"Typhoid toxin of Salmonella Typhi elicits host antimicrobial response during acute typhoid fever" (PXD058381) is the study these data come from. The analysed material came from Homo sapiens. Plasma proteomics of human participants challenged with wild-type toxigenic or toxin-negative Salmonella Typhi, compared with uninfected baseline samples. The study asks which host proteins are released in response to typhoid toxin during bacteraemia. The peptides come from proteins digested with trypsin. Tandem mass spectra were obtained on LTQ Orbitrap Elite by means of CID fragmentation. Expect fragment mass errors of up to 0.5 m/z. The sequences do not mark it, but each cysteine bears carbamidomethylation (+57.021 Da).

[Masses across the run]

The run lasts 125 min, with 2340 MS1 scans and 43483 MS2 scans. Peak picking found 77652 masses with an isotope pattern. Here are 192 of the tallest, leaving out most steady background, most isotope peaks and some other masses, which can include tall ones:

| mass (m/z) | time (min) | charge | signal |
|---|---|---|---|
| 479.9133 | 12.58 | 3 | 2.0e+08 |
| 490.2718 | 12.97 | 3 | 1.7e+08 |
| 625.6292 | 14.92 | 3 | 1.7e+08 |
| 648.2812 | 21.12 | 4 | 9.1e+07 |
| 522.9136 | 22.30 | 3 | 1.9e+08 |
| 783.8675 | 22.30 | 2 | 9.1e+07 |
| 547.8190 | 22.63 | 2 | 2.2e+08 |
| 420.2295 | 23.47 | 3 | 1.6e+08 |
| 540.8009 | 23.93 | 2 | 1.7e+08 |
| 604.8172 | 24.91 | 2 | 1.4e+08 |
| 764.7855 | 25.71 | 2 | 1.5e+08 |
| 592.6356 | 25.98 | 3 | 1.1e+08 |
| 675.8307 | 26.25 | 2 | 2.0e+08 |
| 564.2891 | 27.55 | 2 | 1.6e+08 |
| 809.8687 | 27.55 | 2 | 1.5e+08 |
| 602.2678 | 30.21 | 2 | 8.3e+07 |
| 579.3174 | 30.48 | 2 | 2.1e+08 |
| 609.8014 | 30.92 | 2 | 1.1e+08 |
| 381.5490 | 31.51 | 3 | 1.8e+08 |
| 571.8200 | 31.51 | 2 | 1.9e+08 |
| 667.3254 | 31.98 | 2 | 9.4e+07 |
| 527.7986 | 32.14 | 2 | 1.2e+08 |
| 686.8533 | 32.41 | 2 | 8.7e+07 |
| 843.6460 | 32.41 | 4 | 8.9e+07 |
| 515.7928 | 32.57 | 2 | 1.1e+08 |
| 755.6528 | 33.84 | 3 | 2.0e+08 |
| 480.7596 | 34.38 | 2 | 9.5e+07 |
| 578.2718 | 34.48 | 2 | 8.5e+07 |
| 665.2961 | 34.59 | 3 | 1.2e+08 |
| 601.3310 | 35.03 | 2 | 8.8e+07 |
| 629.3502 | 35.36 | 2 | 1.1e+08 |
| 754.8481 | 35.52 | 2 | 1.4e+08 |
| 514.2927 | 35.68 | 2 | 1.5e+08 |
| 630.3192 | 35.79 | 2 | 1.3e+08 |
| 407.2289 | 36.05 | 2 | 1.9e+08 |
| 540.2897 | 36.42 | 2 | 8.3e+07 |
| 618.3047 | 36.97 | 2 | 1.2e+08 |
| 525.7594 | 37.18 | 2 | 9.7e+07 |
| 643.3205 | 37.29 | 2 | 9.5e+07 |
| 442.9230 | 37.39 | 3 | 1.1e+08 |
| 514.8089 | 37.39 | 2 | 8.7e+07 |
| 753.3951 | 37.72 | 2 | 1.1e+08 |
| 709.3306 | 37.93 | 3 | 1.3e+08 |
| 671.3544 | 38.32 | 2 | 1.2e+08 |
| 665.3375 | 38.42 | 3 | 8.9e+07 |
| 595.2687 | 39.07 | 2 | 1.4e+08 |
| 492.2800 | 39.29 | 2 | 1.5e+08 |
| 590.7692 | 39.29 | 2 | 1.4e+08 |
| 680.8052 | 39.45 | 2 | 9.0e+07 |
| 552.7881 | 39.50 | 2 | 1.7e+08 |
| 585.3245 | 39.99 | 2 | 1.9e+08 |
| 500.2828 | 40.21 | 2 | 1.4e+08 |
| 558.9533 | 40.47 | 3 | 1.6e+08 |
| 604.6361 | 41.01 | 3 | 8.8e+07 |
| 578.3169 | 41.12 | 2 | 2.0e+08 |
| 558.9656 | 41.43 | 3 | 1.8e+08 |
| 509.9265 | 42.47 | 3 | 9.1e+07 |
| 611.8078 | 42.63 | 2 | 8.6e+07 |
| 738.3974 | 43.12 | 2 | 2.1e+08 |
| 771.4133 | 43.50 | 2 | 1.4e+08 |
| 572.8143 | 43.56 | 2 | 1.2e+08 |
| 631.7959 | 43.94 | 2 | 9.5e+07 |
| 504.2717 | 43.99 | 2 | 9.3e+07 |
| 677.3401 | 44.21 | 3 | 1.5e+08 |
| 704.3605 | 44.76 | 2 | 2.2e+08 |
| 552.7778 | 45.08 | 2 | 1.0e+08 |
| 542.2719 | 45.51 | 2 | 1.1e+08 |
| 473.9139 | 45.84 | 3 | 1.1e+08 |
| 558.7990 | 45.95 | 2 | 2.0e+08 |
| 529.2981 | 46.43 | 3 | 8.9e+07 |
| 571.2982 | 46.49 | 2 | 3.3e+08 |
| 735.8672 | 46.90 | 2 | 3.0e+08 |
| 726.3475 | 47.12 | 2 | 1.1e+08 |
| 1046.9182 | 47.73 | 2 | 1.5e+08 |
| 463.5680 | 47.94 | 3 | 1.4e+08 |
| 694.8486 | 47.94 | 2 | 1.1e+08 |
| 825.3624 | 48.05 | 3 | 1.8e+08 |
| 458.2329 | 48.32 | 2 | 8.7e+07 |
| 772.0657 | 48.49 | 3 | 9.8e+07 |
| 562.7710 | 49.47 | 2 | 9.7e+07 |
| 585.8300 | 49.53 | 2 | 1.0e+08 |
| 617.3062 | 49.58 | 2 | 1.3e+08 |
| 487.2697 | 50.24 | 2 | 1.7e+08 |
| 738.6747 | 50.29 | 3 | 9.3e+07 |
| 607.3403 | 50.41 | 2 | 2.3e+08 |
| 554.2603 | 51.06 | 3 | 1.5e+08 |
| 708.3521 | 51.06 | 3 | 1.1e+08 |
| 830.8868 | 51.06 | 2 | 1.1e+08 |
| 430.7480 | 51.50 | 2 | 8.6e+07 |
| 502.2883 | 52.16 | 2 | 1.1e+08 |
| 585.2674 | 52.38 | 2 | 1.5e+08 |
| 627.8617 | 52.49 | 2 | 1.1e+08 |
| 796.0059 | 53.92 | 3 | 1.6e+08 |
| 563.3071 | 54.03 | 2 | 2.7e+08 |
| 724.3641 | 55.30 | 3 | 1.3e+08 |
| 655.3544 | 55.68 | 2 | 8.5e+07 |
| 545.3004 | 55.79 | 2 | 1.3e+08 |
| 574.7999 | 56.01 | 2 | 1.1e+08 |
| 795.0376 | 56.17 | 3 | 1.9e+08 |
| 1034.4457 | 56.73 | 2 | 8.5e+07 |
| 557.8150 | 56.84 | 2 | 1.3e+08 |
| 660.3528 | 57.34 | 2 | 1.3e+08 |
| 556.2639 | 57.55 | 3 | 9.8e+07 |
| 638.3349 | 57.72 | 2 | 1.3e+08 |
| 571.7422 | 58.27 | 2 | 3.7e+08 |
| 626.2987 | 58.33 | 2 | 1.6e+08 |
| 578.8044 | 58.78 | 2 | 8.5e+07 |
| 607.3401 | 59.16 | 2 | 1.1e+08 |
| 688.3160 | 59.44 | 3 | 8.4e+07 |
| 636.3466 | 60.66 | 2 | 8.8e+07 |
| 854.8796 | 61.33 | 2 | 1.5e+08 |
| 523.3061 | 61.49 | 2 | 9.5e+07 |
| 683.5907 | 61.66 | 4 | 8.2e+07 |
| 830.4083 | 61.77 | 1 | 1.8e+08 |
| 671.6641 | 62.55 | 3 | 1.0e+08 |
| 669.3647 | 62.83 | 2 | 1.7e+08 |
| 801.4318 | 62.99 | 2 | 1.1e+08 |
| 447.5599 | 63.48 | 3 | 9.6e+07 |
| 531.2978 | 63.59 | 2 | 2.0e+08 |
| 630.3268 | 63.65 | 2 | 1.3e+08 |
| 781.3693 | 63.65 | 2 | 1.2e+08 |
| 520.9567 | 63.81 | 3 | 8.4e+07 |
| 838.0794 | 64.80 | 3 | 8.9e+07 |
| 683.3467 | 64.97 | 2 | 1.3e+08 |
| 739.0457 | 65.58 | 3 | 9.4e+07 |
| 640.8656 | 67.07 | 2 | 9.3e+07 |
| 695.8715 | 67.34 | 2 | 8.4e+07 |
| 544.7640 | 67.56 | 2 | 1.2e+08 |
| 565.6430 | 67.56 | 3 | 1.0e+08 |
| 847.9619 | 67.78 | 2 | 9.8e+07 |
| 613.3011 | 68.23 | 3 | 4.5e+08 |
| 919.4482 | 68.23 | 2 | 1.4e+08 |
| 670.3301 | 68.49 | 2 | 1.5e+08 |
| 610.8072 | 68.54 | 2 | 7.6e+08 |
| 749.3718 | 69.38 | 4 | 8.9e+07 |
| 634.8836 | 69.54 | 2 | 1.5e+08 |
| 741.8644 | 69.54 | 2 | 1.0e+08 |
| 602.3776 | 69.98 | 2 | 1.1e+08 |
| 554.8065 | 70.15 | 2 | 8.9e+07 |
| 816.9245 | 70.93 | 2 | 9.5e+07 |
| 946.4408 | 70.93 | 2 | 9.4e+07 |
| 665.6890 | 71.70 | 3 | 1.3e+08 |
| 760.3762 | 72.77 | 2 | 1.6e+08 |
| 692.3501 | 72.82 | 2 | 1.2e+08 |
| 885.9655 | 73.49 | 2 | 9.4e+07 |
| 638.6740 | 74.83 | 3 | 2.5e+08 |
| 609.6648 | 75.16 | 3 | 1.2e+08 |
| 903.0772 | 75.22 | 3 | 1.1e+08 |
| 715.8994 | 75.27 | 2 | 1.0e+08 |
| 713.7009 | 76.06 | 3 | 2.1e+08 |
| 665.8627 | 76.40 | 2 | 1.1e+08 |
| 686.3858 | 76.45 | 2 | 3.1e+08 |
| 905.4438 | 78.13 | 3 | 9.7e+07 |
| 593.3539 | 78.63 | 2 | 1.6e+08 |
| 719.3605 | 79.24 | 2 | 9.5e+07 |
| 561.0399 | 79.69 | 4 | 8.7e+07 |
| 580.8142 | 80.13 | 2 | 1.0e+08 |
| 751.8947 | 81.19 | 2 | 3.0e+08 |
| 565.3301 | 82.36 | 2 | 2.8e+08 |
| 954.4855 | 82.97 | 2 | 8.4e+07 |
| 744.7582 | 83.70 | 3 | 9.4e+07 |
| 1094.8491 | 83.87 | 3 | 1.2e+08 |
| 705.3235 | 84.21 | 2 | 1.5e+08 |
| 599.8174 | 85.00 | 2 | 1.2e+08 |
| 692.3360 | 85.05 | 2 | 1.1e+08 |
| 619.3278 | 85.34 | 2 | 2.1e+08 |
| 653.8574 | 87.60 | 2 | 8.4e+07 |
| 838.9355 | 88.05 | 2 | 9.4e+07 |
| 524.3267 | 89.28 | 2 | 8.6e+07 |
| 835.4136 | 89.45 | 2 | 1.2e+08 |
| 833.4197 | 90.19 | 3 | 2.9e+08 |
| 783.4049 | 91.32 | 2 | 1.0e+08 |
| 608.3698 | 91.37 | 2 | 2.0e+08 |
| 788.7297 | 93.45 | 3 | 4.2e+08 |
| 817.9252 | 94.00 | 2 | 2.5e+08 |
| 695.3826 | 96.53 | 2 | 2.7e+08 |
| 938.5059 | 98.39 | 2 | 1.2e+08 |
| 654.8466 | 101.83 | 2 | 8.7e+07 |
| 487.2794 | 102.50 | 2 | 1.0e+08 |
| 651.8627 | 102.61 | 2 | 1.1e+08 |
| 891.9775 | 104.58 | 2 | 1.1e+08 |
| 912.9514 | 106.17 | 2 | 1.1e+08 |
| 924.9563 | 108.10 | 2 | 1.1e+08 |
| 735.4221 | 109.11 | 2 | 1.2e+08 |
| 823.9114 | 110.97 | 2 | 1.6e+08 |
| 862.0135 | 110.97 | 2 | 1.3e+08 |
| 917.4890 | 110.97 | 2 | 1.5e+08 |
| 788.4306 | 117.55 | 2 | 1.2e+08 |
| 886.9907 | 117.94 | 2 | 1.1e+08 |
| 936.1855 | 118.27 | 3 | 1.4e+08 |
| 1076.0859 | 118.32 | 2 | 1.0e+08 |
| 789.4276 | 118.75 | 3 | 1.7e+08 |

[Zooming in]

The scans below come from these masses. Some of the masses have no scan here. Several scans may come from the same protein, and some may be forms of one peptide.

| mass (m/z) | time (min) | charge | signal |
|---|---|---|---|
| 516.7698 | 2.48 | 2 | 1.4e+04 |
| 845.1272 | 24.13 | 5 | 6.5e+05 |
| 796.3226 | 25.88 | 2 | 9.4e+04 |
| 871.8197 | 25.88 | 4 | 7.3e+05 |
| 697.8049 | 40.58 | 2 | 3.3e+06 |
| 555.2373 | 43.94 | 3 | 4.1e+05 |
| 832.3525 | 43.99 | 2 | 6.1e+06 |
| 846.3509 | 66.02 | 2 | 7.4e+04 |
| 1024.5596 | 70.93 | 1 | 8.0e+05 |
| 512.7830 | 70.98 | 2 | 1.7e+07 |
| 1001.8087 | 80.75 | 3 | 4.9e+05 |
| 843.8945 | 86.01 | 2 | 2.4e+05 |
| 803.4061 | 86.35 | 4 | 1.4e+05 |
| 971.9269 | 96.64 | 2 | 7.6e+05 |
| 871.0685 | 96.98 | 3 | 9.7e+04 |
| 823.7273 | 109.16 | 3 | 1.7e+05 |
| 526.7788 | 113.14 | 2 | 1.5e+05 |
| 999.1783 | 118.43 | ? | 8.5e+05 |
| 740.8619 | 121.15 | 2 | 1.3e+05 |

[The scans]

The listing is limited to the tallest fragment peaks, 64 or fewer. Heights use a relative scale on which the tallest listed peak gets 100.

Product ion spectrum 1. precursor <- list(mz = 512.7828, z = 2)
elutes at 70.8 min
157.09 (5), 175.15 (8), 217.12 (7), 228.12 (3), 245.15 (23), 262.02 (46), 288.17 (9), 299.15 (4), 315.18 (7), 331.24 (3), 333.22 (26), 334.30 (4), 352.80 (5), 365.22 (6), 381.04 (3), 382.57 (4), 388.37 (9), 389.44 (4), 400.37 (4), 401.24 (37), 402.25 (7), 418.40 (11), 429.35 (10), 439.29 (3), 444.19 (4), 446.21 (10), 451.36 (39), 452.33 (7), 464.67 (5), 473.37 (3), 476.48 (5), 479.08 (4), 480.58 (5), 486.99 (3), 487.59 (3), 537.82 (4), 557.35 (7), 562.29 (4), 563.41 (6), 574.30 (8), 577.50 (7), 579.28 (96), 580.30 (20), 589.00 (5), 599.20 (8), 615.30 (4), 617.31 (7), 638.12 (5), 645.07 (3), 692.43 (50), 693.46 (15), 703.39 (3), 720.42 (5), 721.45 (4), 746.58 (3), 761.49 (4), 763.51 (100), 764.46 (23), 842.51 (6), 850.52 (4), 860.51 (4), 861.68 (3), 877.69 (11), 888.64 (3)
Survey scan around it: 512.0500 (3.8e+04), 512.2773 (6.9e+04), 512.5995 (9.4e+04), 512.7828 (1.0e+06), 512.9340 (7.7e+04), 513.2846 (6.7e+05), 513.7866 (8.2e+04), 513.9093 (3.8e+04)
Fragment matches:
- y1 +R, 175.15
- y2 +L, 288.17
- y3 +Y, 451.36
- y4 +Q, 579.28
- y5 +L, 692.43
- y6 +A, 763.51
- y7 +N, 877.69
- y7²⁺, 439.29
- b2 +FN, 262.02
- b3 +A, 333.22
- b4 +L, 446.21
- b5 +Q, 574.30
- b7 +YL, 850.52
- y1-H2O, 157.09
- y4-NH3, 562.29
- y7-NH3, 860.51
- b2-NH3, 245.15
- b3-H2O, 315.18
- b4-NH3, 429.35
- b5-NH3, 557.35
- b6-NH3, 720.42
- y3+i, 452.33
- y4+i, 580.30
- y5+i, 693.46
- y6+i, 764.46
Putative peptide: FNALQYLR
Chance of being right: 99%
Protein: Lumican (LUM, P51884)

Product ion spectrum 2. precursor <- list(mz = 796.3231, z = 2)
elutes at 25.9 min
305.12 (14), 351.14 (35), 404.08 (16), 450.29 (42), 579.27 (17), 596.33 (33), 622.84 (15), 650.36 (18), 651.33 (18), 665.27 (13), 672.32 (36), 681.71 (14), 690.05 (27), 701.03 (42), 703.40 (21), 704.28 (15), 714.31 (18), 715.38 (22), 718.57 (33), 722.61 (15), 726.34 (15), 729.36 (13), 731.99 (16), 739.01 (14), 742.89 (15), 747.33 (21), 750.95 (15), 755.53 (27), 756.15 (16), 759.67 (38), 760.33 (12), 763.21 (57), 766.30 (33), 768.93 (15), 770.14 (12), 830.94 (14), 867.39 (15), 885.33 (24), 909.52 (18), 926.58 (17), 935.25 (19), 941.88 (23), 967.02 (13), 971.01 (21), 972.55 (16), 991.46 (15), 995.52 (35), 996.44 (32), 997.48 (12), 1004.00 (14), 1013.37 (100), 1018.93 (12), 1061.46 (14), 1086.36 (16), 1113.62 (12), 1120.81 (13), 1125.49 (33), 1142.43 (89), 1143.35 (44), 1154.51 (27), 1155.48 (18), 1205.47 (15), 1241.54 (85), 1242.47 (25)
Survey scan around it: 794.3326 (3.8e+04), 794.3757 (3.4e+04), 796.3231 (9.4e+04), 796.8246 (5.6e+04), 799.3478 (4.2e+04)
Fragment matches:
- y5, 596.33
- y7 +CE, 885.33
- y8 +Q, 1013.37
- y9 +E, 1142.43
- y10 +V, 1241.54
- y12²⁺ +GH, 718.57
- b3 +[+27.9949]-QGH, 351.14
- b4 +V, 450.29
- b5 +E, 579.27
- b7 +QC, 867.39
- y9+i, 1143.35
- y10+i, 1242.47
Putative peptide: [+27.9949]-QGHVEQCECFGGR
Chance of being right: 85%
Protein: Hepatocyte growth factor activator serine protease (HGFAC, Q04756)

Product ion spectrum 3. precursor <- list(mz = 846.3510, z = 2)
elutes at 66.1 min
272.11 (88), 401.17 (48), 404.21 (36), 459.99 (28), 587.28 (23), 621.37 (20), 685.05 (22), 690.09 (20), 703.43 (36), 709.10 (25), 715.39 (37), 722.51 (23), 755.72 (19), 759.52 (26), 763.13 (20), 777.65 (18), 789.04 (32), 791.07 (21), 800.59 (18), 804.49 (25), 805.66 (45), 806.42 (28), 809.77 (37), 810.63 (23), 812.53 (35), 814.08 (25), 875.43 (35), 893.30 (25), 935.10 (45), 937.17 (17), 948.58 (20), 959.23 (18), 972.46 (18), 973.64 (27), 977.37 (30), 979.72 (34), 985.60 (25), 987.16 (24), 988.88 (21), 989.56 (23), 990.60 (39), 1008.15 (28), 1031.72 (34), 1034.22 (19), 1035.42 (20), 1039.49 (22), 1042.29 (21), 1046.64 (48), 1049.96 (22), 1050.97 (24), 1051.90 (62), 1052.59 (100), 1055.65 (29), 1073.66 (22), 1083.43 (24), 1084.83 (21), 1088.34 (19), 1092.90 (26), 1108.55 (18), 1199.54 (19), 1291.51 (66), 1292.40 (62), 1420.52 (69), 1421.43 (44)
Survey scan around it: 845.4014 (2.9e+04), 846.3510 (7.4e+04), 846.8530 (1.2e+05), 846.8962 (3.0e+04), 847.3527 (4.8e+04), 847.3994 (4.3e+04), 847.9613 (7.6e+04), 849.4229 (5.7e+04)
Fragment matches:
- y2 +PR, 272.11
- y3 +E, 401.17
- y4 +W, 587.28
- y5 +Q, 715.39
- y6 +C, 875.43
- y7 +N, 989.56
- y11²⁺, 709.10
- y12²⁺ +C, 789.04
- b6, 703.43
- b8 +NC, 977.37
- b10 +QW, 1291.51
- b11 +E, 1420.52
- y7-NH3, 972.46
- b9-NH3, 1088.34
- b10+i, 1292.40
- b11+i, 1421.43
Putative peptide: [+27.9949]-SCALDQNCQWEPR
Chance of being right: 85%
Protein: Attractin (ATRN, O75882)

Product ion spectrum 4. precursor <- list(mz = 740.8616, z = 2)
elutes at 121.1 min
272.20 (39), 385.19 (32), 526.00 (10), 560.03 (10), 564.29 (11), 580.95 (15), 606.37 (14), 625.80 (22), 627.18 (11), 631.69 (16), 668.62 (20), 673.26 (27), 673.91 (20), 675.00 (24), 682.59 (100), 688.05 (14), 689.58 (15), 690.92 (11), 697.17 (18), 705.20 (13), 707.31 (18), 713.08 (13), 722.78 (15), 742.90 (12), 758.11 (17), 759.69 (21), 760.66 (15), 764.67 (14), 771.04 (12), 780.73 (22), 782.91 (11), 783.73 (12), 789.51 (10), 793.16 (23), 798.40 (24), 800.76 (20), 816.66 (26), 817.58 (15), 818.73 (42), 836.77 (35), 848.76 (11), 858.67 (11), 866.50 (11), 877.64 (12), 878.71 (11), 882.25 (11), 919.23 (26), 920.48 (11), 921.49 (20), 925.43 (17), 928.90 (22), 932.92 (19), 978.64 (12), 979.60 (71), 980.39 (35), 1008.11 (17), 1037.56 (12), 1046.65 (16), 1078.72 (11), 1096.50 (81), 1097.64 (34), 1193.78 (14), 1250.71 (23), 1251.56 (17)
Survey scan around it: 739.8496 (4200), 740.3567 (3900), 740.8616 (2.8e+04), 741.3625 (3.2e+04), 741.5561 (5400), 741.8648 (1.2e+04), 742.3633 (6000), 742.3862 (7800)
Fragment matches:
- y7, 836.77
- y9 +PY, 1096.50
- b2 +[+27.9949]-DQ, 272.20
- b3 +L, 385.19
- b8, 1046.65
- b9 +F, 1193.78
- b10 +G, 1250.71
- y9+i, 1097.64
- b10+i, 1251.56
Putative peptide: [+27.9949]-DQLPYICQFGIV
Chance of being right: 40%
Protein: Tetranectin (CLEC3B, P05452), if the peptide is right

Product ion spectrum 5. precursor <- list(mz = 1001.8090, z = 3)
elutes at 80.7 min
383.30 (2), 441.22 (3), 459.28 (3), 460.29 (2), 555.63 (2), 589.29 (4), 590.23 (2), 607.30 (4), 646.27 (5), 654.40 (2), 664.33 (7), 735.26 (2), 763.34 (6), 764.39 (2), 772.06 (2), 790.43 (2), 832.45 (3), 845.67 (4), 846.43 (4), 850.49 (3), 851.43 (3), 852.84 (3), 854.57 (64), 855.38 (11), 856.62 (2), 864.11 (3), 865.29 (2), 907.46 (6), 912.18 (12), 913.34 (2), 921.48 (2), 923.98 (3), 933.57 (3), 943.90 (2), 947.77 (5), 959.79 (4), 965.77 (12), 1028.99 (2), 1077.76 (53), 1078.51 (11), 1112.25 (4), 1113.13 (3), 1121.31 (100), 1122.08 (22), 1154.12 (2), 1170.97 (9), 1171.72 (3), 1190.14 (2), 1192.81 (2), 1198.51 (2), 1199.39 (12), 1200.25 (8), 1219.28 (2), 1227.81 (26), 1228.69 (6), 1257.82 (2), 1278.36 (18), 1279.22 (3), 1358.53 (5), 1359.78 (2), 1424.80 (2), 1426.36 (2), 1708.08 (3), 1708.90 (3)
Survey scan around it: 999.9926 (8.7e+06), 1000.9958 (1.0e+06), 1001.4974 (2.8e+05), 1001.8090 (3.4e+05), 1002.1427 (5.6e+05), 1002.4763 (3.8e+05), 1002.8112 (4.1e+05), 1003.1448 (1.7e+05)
Fragment matches:
- y3 +VHK, 383.30
- y9, 907.46
- y16²⁺, 854.57
- y17²⁺ +D, 912.18
- y20²⁺ +PYA, 1077.76
- y22²⁺ +VS, 1170.97
- y23²⁺ +G, 1199.39
- y24²⁺ +G, 1227.81
- y25²⁺ +T, 1278.36
- b5, 607.30
- b6 +G, 664.33
- b8 +VS, 850.49
- b5-H2O, 589.29
- b6-H2O, 646.27
- b8-H2O, 832.45
- y21²⁺ or b21²⁺, 1121.31
Putative peptide: [+27.9949]-FLCTGGVSPYADPNTCRGDSGGPLIVHK
Chance of being right: 40%
Protein: Complement factor B (CFB, P00751), if the peptide is right

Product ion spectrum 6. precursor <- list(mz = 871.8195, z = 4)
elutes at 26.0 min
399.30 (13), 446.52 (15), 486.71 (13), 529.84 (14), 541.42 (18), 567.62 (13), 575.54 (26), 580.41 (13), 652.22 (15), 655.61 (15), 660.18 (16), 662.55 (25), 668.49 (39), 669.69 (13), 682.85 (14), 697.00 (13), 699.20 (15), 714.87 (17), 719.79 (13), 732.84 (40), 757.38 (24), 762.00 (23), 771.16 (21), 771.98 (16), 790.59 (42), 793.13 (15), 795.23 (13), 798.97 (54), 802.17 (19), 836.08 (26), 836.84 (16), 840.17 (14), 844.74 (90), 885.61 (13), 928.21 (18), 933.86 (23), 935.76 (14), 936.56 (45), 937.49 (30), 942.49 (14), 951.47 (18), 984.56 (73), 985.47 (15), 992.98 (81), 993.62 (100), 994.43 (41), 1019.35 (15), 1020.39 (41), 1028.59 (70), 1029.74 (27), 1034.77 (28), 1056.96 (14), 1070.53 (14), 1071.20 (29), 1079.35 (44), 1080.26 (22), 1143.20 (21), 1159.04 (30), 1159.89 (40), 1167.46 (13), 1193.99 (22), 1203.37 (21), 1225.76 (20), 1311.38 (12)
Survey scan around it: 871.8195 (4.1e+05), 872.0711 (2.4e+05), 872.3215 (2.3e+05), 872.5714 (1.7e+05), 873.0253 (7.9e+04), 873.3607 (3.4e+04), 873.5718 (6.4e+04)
Fragment matches:
- y5, 668.49
- y13²⁺, 885.61
- y14²⁺ +T, 935.76
- y15²⁺ +N, 992.98
- y15³⁺, 662.55
- y16²⁺ +A, 1028.59
- y17²⁺ +T, 1079.35
- y17³⁺, 719.79
- y18²⁺ +C, 1159.04
- y19³⁺ +S, 802.17
- b6, 757.38
- b9 +CYS, 1167.46
- b11²⁺ +CT, 714.87
Putative peptide: CDQHTDCYSCTANTNDCHWCNDHCVPR isolated at M+1
Chance of being right: 80%
Protein: Attractin (ATRN, O75882), if the peptide is right

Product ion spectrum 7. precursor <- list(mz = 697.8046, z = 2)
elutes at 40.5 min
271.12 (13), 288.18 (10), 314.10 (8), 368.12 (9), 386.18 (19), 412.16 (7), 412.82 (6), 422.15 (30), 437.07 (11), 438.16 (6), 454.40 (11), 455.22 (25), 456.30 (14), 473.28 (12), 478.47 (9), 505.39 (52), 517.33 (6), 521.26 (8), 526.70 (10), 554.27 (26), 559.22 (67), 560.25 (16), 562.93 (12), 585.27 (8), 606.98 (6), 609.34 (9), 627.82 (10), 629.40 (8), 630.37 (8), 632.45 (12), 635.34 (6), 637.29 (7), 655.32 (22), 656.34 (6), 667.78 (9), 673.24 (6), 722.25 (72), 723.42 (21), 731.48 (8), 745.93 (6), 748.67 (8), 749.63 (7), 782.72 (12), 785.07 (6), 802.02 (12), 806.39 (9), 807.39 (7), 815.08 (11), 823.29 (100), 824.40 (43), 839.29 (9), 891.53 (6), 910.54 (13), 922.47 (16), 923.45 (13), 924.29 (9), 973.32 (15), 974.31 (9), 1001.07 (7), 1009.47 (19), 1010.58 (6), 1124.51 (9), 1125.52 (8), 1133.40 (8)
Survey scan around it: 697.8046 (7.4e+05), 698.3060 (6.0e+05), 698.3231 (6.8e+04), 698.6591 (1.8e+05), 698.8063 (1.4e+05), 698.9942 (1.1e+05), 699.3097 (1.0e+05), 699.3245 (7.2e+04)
Fragment matches:
- y3 +CSR, 422.15
- y4 +H, 559.22
- y5 +Y, 722.25
- y6 +T, 823.29
- y6²⁺, 412.16
- y7 +V, 922.47
- y8 +S, 1009.47
- y8²⁺, 505.39
- y9 +D, 1124.51
- y9²⁺, 562.93
- b2 +[+27.9949]-LE, 271.12
- b3 +D, 386.18
- b4 +S, 473.28
- b6 +VT, 673.24
- b8 +YH, 973.32
- b9 +C, 1133.40
- b3-H2O, 368.12
- b4-H2O, 455.22
- b5-H2O, 554.27
- b6-H2O, 655.32
- y4+i, 560.25
- b6-H2O+i, 656.34
- y5+i, 723.42
- y6+i, 824.40
- b8+i, 974.31
- y8+i, 1010.58
Putative peptide: [+27.9949]-LEDSVTYHCSR
Chance of being right: 90%
Protein: Complement factor B (CFB, P00751)

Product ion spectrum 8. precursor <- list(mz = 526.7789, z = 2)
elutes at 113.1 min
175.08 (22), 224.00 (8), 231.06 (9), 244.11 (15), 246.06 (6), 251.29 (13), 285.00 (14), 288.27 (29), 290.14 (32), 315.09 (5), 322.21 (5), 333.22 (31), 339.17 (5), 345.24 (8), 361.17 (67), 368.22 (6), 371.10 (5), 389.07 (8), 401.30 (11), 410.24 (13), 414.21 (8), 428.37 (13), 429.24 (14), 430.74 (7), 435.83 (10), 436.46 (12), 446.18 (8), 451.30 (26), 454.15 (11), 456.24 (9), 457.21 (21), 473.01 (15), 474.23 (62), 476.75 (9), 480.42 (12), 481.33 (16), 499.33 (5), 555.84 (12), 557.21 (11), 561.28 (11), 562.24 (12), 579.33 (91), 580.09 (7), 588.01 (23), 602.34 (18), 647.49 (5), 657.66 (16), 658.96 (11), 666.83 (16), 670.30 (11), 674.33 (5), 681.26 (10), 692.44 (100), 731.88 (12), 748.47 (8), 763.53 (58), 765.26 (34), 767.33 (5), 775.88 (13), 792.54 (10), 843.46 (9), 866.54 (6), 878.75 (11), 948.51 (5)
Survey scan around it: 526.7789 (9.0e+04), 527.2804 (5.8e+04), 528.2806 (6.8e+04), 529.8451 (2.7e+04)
Relative to scan 1, the neutral mass is about 27.99 Da heavier. Shared peaks include scan 1's y1, y2, y3, y4, y5 and y6. Shifted by that mass: scan 1's b2 to 290.14, b3 to 361.17, b4 to 474.23, b5 to 602.34.
Fragment matches:
- y1 +R, 175.08
- y2 +L, 288.27
- y3 +Y, 451.30
- y4 +Q, 579.33
- y5 +L, 692.44
- y6 +A, 763.53
- b2 +[+27.9949]-FN, 290.14
- b3 +A, 361.17
- b4 +L, 474.23
- b5 +Q, 602.34
- b6 +Y, 765.26
- y5-H2O, 674.33
- b4-H2O, 456.24
- b4-NH3, 457.21
- a3, 333.22
Putative peptide: [+27.9949]-FNALQYLR
Chance of being right: 90%
Protein: Lumican (LUM, P51884)

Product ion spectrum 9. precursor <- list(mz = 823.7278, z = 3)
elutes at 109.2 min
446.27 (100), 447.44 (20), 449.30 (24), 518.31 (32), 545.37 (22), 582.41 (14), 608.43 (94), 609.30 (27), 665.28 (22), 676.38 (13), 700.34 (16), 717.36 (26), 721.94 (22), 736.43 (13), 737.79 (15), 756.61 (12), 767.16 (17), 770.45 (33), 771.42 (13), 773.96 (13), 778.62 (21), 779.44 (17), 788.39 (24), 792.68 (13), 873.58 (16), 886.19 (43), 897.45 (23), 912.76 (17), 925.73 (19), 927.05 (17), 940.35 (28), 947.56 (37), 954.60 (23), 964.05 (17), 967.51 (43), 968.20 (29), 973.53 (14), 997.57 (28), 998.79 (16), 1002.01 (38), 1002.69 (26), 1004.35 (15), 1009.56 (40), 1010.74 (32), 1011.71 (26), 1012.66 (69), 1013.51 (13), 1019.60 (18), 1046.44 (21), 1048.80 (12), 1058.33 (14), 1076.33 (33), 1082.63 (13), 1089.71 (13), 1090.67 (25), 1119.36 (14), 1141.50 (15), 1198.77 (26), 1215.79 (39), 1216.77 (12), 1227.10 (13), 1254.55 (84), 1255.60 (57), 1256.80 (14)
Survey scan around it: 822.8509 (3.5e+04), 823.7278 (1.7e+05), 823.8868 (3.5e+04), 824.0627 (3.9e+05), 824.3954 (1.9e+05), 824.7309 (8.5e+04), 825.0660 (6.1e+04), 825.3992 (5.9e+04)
Fragment matches:
- y4, 446.27
- y5 +V, 545.37
- y6 +M, 676.38
- y9 +TQN, 1019.60
- y11 +PV, 1215.79
- y11²⁺, 608.43
- y13²⁺ +NI, 721.94
- y14²⁺ +I, 778.62
- y16²⁺ +QS, 886.19
- y17²⁺ +Y, 967.51
- y19²⁺ +AS, 1046.44
- b4, 449.30
- b10, 1141.50
- b11 +I, 1254.55
- b18²⁺, 1012.66
- b16²⁺ or b8-NH3, 897.45
- y4+i, 447.44
- y11+i, 1216.77
- b11+i, 1255.60
Putative peptide: [+27.9949]-FSDASYQSINIPVTQNMVPSSR
Chance of being right: 75%
Close rivals: FS[+27.9949]DASYQSINIPVTQNMVPSSR [10%]
Same sequence; the site is what is uncertain.
Protein: Complement C5 (C5, P01031)

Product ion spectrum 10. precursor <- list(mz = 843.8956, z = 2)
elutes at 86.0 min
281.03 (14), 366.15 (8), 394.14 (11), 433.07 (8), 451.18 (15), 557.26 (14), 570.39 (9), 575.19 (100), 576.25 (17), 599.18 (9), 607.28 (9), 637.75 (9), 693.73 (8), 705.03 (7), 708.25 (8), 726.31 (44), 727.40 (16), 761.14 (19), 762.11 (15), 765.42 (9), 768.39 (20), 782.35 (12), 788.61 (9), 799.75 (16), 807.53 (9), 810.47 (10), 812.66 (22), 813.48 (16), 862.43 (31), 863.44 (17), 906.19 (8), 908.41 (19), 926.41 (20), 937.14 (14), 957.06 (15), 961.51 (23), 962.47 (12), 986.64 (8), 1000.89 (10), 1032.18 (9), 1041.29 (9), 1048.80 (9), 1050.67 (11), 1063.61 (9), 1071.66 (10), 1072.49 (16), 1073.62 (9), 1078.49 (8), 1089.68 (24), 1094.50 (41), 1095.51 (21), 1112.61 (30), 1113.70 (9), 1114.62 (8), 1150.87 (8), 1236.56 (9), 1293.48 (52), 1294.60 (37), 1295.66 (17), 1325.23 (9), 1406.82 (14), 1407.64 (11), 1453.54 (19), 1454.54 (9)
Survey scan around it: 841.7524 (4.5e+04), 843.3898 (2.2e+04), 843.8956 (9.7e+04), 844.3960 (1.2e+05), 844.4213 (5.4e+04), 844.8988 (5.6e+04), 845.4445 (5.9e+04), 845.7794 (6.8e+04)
Fragment matches:
- y5, 575.19
- y6 +W, 761.14
- y7 +T, 862.43
- y8 +V, 961.51
- y9 +Q, 1089.68
- y10 +F, 1236.56
- y11 +G, 1293.48
- y12 +L, 1406.82
- b2 +[+27.9949]-DH, 281.03
- b3 +L, 394.14
- b4 +G, 451.18
- b6 +FQ, 726.31
- b8 +VT, 926.41
- b9 +W, 1112.61
- b12 +PDE, 1453.54
- y9-NH3, 1072.49
- b4-H2O, 433.07
- b6-H2O, 708.25
- b8-H2O, 908.41
- b9-H2O, 1094.50
- a3, 366.15
- a5, 570.39
- y5+i, 576.25
- b6+i, 727.40
- y7+i, 863.44
- y8+i, 962.47
- y9-NH3+i, 1073.62
- b9+i, 1113.70
- y11+i, 1294.60
- y12+i, 1407.64
- b12+i, 1454.54
Putative peptide: [+27.9949]-DHLGFQVTWPDESK
Chance of being right: 85%
Protein: Carboxypeptidase N subunit 2 (CPN2, P22792)

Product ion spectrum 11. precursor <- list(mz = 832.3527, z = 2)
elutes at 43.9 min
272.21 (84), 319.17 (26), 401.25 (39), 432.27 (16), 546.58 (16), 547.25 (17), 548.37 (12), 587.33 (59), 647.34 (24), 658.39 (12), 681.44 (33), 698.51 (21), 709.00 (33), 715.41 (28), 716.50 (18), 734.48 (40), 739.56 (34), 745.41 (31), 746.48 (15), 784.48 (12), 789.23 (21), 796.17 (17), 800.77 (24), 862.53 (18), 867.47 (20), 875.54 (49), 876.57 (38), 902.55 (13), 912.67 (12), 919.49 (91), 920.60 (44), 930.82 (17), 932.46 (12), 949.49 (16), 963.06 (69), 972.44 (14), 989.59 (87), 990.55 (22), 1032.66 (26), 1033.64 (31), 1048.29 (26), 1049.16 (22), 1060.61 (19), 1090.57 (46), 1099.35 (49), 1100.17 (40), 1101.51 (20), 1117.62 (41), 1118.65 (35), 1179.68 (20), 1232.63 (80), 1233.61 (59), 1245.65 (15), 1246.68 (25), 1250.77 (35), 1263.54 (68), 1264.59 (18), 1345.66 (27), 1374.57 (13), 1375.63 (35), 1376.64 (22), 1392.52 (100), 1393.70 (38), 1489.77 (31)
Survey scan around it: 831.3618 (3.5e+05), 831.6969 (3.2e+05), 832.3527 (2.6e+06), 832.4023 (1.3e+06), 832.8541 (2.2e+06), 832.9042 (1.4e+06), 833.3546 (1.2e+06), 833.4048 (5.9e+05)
Compared with scan 3, the neutral mass is about 28.00 Da lighter. Shared peaks include scan 3's y2, y3, y4, y5, y6, y7 and y11²⁺. Moved by the same mass: scan 3's b8 to 949.49, b10 to 1263.54, b11 to 1392.52.
Fragment matches:
- y2 +PR, 272.21
- y3 +E, 401.25
- y4 +W, 587.33
- y5 +Q, 715.41
- y6 +C, 875.54
- y7 +N, 989.59
- y8 +Q, 1117.62
- y9 +D, 1232.63
- y10 +L, 1345.66
- y11²⁺ +A, 709.00
- b3 +SCA, 319.17
- b4 +L, 432.27
- b5 +D, 547.25
- b8 +QNC, 949.49
- b10 +QW, 1263.54
- b11 +E, 1392.52
- b12 +P, 1489.77
- y5-NH3, 698.51
- y7-NH3, 972.44
- b6-NH3, 658.39
- b8-NH3, 932.46
- b10-H2O, 1245.65
- b11-H2O, 1374.57
- a6, 647.34
- b7 or y12²⁺, 789.23
- y7+i, 990.55
- y8+i, 1118.65
- y9+i, 1233.61
- b10+i, 1264.59
- b11+i, 1393.70
Putative peptide: SCALDQNCQWEPR
Chance of being right: 99%
Protein: Attractin (ATRN, O75882)

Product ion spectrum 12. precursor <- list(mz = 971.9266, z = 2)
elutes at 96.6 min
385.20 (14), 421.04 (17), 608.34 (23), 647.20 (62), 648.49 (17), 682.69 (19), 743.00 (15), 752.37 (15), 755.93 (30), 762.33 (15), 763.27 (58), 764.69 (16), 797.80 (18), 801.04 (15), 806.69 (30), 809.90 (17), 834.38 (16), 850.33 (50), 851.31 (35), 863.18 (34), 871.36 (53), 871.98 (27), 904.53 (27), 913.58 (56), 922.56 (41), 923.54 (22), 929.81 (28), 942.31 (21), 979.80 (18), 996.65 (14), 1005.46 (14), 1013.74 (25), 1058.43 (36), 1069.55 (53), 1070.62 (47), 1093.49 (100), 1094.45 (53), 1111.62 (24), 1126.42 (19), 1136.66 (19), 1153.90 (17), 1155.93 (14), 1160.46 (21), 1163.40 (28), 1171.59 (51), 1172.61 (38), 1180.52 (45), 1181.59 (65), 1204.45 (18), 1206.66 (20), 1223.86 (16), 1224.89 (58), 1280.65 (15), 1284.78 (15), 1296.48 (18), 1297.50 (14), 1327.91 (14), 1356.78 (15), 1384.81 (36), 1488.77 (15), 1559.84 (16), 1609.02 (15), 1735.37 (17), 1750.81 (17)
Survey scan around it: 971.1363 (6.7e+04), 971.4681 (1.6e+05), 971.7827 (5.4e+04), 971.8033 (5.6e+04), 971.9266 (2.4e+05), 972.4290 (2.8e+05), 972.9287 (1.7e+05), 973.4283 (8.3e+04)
Fragment matches:
- y5, 647.20
- y6 +D, 762.33
- y9 +PYA, 1093.49
- y10 +S, 1180.52
- b7, 763.27
- b8 +S, 850.33
- b11 +PYA, 1181.59
- b12 +D, 1296.48
- a3, 421.04
- y10-NH3 or b11-H2O, 1163.40
- b16-H2O or y16-NH3, 1750.81
- b8+i, 851.31
- y9+i, 1094.45
- b12+i, 1297.50
Putative peptide: [+27.9949]-FLCTGGVSPYADPNTCR
Chance of being right: 40%
Protein: Complement factor B (CFB, P00751), if the peptide is right

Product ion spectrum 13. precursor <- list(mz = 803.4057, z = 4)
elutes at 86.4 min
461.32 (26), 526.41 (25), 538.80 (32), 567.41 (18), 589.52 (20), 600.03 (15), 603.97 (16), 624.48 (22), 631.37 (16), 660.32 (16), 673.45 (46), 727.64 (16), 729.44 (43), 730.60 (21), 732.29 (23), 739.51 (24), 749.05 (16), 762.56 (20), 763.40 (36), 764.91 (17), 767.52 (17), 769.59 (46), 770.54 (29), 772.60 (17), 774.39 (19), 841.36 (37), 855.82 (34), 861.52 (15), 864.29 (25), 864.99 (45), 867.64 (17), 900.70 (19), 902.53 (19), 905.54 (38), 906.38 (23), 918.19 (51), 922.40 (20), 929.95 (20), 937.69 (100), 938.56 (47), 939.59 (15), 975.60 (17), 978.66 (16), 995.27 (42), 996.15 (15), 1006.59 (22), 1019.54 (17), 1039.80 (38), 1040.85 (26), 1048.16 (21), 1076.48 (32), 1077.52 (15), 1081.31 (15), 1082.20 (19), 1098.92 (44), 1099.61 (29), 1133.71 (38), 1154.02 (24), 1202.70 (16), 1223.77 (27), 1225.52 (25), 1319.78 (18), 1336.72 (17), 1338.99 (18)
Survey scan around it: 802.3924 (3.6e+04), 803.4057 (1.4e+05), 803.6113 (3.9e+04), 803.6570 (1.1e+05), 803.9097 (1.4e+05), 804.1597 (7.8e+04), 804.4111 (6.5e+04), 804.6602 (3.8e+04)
Fragment matches:
- y4, 461.32
- y6 +PD, 673.45
- y7 +T, 774.39
- y8 +Y, 937.69
- y10 +PV, 1133.71
- y10²⁺, 567.41
- y13²⁺ +TDK, 739.51
- y20²⁺, 1154.02
- y20³⁺, 769.59
- b4, 526.41
- b7 +TYD, 905.54
- b8 +N, 1019.54
- b9 +G, 1076.48
- b9²⁺, 538.80
- b10 +F, 1223.77
- b11 +L, 1336.72
- b14²⁺ +FIH, 867.64
- b15²⁺ +T, 918.19
- b16²⁺ +D, 975.60
- b17²⁺ +K, 1039.80
- b7+i, 906.38
- y8+i, 938.56
- b9+i, 1077.52
Putative peptide: [+27.9949]-RMPITYDNGFLFIHTDKPVYTPDQSVK
Chance of being right: 65%
Protein: Complement C5 (C5, P01031), if the peptide is right

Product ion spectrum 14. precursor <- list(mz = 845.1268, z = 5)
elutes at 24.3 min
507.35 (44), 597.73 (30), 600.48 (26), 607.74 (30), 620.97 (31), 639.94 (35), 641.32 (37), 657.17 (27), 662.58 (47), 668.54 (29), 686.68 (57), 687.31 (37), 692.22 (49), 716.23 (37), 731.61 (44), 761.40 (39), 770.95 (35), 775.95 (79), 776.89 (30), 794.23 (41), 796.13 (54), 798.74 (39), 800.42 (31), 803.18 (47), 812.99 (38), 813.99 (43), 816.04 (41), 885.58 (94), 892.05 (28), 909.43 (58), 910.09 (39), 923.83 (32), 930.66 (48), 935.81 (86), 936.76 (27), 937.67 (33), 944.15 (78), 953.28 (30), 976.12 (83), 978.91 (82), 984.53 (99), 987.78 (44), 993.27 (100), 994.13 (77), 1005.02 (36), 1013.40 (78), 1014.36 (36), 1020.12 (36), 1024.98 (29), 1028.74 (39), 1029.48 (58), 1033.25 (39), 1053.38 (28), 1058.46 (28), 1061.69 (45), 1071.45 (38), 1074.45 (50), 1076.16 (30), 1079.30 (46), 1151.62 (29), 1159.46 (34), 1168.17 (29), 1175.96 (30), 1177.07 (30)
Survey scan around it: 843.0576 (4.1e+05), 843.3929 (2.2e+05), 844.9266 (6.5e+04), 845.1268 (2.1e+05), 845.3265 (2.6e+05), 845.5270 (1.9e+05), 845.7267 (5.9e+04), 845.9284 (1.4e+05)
Fragment matches:
- y5, 668.54
- y16²⁺, 1028.74
- y17²⁺ +T, 1079.30
- b8, 1013.40
- b10²⁺ +QH, 639.94
- b19²⁺, 1175.96
- b8+i, 1014.36
Putative peptide: TLDHDRCDQHTDCYSCTANTNDCHWCNDHCVPR isolated at M+1
Chance of being right: 35%
Close rivals: TLDHDRCDQHTDCYSCTANTNDCHWCN[+0.9840]DHCVPR [30%]; TLDHDRCDQHTDCYSCTAN[+0.9840]TNDCHWCNDHCVPR [10%]; TLDHDRCDQHTDCYSCTANTN[+0.9840]DCHWCNDHCVPR [10%]
Protein: Attractin (ATRN, O75882)

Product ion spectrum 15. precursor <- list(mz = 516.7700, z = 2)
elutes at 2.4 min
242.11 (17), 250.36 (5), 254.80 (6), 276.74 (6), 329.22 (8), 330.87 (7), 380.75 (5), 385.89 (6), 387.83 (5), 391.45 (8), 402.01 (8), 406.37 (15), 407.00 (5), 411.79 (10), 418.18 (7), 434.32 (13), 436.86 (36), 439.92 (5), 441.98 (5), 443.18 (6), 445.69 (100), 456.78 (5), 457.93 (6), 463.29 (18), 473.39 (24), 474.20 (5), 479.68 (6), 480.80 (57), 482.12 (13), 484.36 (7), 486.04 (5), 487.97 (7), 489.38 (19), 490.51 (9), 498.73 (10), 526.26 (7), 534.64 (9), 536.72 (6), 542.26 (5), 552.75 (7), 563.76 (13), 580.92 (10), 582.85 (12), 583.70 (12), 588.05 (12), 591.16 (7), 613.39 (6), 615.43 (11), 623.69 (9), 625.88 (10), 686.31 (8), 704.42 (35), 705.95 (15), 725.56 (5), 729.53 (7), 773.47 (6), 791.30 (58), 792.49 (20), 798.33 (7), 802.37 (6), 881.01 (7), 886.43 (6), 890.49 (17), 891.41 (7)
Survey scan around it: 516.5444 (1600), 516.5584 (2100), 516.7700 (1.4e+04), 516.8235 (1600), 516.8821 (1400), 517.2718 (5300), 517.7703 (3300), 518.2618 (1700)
Fragment matches:
- y4, 418.18
- y5 +A, 489.38
- y8 +GSA, 704.42
- y9 +S, 791.30
- y10 +V, 890.49
- y10²⁺, 445.69
- b3 +AAV, 242.11
- b6 +SGS, 473.39
- b8 +AA, 615.43
- b11 +AEA, 886.43
- y6-H2O, 542.26
- y9-H2O, 773.47
- y10-H2O²⁺, 436.86
- b7-H2O, 526.26
- b6+i, 474.20
- y9+i, 792.49
- y10+i, 891.41
Putative peptide: AAVSGSAAAEAK
Chance of being right: 99%
Protein: Attractin (ATRN, O75882)

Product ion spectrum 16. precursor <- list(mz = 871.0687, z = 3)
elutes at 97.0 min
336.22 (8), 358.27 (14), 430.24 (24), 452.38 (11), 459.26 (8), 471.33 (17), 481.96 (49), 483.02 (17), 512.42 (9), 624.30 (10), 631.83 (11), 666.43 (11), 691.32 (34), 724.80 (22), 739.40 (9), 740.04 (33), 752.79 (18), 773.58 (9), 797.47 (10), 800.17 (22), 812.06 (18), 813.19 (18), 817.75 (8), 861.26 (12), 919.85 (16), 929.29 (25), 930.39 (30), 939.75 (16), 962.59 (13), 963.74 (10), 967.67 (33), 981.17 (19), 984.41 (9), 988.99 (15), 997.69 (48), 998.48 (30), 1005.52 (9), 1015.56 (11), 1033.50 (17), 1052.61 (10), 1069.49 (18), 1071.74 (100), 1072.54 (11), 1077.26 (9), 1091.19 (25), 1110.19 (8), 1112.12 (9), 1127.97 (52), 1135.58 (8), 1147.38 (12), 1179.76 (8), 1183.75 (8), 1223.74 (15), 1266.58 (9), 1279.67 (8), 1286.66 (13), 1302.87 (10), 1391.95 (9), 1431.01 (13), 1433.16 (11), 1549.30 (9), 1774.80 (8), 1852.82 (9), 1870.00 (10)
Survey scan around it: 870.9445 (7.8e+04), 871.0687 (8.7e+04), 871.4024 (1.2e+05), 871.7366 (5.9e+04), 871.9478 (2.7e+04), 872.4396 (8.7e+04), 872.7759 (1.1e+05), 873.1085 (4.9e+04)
Fragment matches:
- y3 +NYR, 452.38
- y7, 962.59
- y7²⁺, 481.96
- y8 +D, 1077.26
- y11²⁺ +WVD, 739.40
- y14²⁺ +YTD, 929.29
- y15²⁺ +H, 997.69
- y17²⁺ +LF, 1127.97
- b3 +[+27.9949]-ESI, 358.27
- b4 +L, 471.33
- b15²⁺, 967.67
Putative peptide: [+27.9949]-ESILFHYTDWVDDQRPENYR
Chance of being right: 80%
Close rivals: ES[+27.9949]ILFHYTDWVDDQRPENYR [5%]
Same sequence; the site is what is uncertain.
Protein: Cholinesterase (BCHE, P06276)

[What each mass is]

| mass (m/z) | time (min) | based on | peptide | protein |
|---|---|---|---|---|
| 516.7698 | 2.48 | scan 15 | AAVSGSAAAEAK | ATRN |
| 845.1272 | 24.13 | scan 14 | TLDHDRCDQHTDCYSCTANTNDCHWCNDHCVPR isolated at M+1 (modification uncertain) | ATRN |
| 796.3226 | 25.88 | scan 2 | [+27.9949]-QGHVEQCECFGGR | HGFAC |
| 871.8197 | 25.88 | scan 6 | CDQHTDCYSCTANTNDCHWCNDHCVPR isolated at M+1 (uncertain) | ATRN, if the peptide is right |
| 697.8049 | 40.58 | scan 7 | [+27.9949]-LEDSVTYHCSR | CFB |
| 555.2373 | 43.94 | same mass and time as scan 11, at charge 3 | SCALDQNCQWEPR | ATRN |
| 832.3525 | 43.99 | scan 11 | SCALDQNCQWEPR | ATRN |
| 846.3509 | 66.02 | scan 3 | [+27.9949]-SCALDQNCQWEPR | ATRN |
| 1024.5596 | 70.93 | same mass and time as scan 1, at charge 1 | FNALQYLR | LUM |
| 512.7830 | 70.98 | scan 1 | FNALQYLR | LUM |
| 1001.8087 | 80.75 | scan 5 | [+27.9949]-FLCTGGVSPYADPNTCRGDSGGPLIVHK (only a guess) | CFB, if the peptide is right |
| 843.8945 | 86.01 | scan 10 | [+27.9949]-DHLGFQVTWPDESK | CPN2 |
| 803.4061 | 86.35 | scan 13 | [+27.9949]-RMPITYDNGFLFIHTDKPVYTPDQSVK (uncertain) | C5, if the peptide is right |
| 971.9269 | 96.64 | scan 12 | [+27.9949]-FLCTGGVSPYADPNTCR (only a guess) | CFB, if the peptide is right |
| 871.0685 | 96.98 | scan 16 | [+27.9949]-ESILFHYTDWVDDQRPENYR (site uncertain) | BCHE |
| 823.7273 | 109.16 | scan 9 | [+27.9949]-FSDASYQSINIPVTQNMVPSSR (site uncertain) | C5 |
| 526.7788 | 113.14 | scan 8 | [+27.9949]-FNALQYLR | LUM |
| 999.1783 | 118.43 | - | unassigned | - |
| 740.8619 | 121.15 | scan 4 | [+27.9949]-DQLPYICQFGIV (only a guess) | CLEC3B, if the peptide is right |

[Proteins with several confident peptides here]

- Scans 3, 11, 14 and 15: 3 peptides of Attractin (ATRN, O75882). These scans cover residues 88-99, 698-730 and 764-776 of its 1429 residues. Scan 6 may belong here too.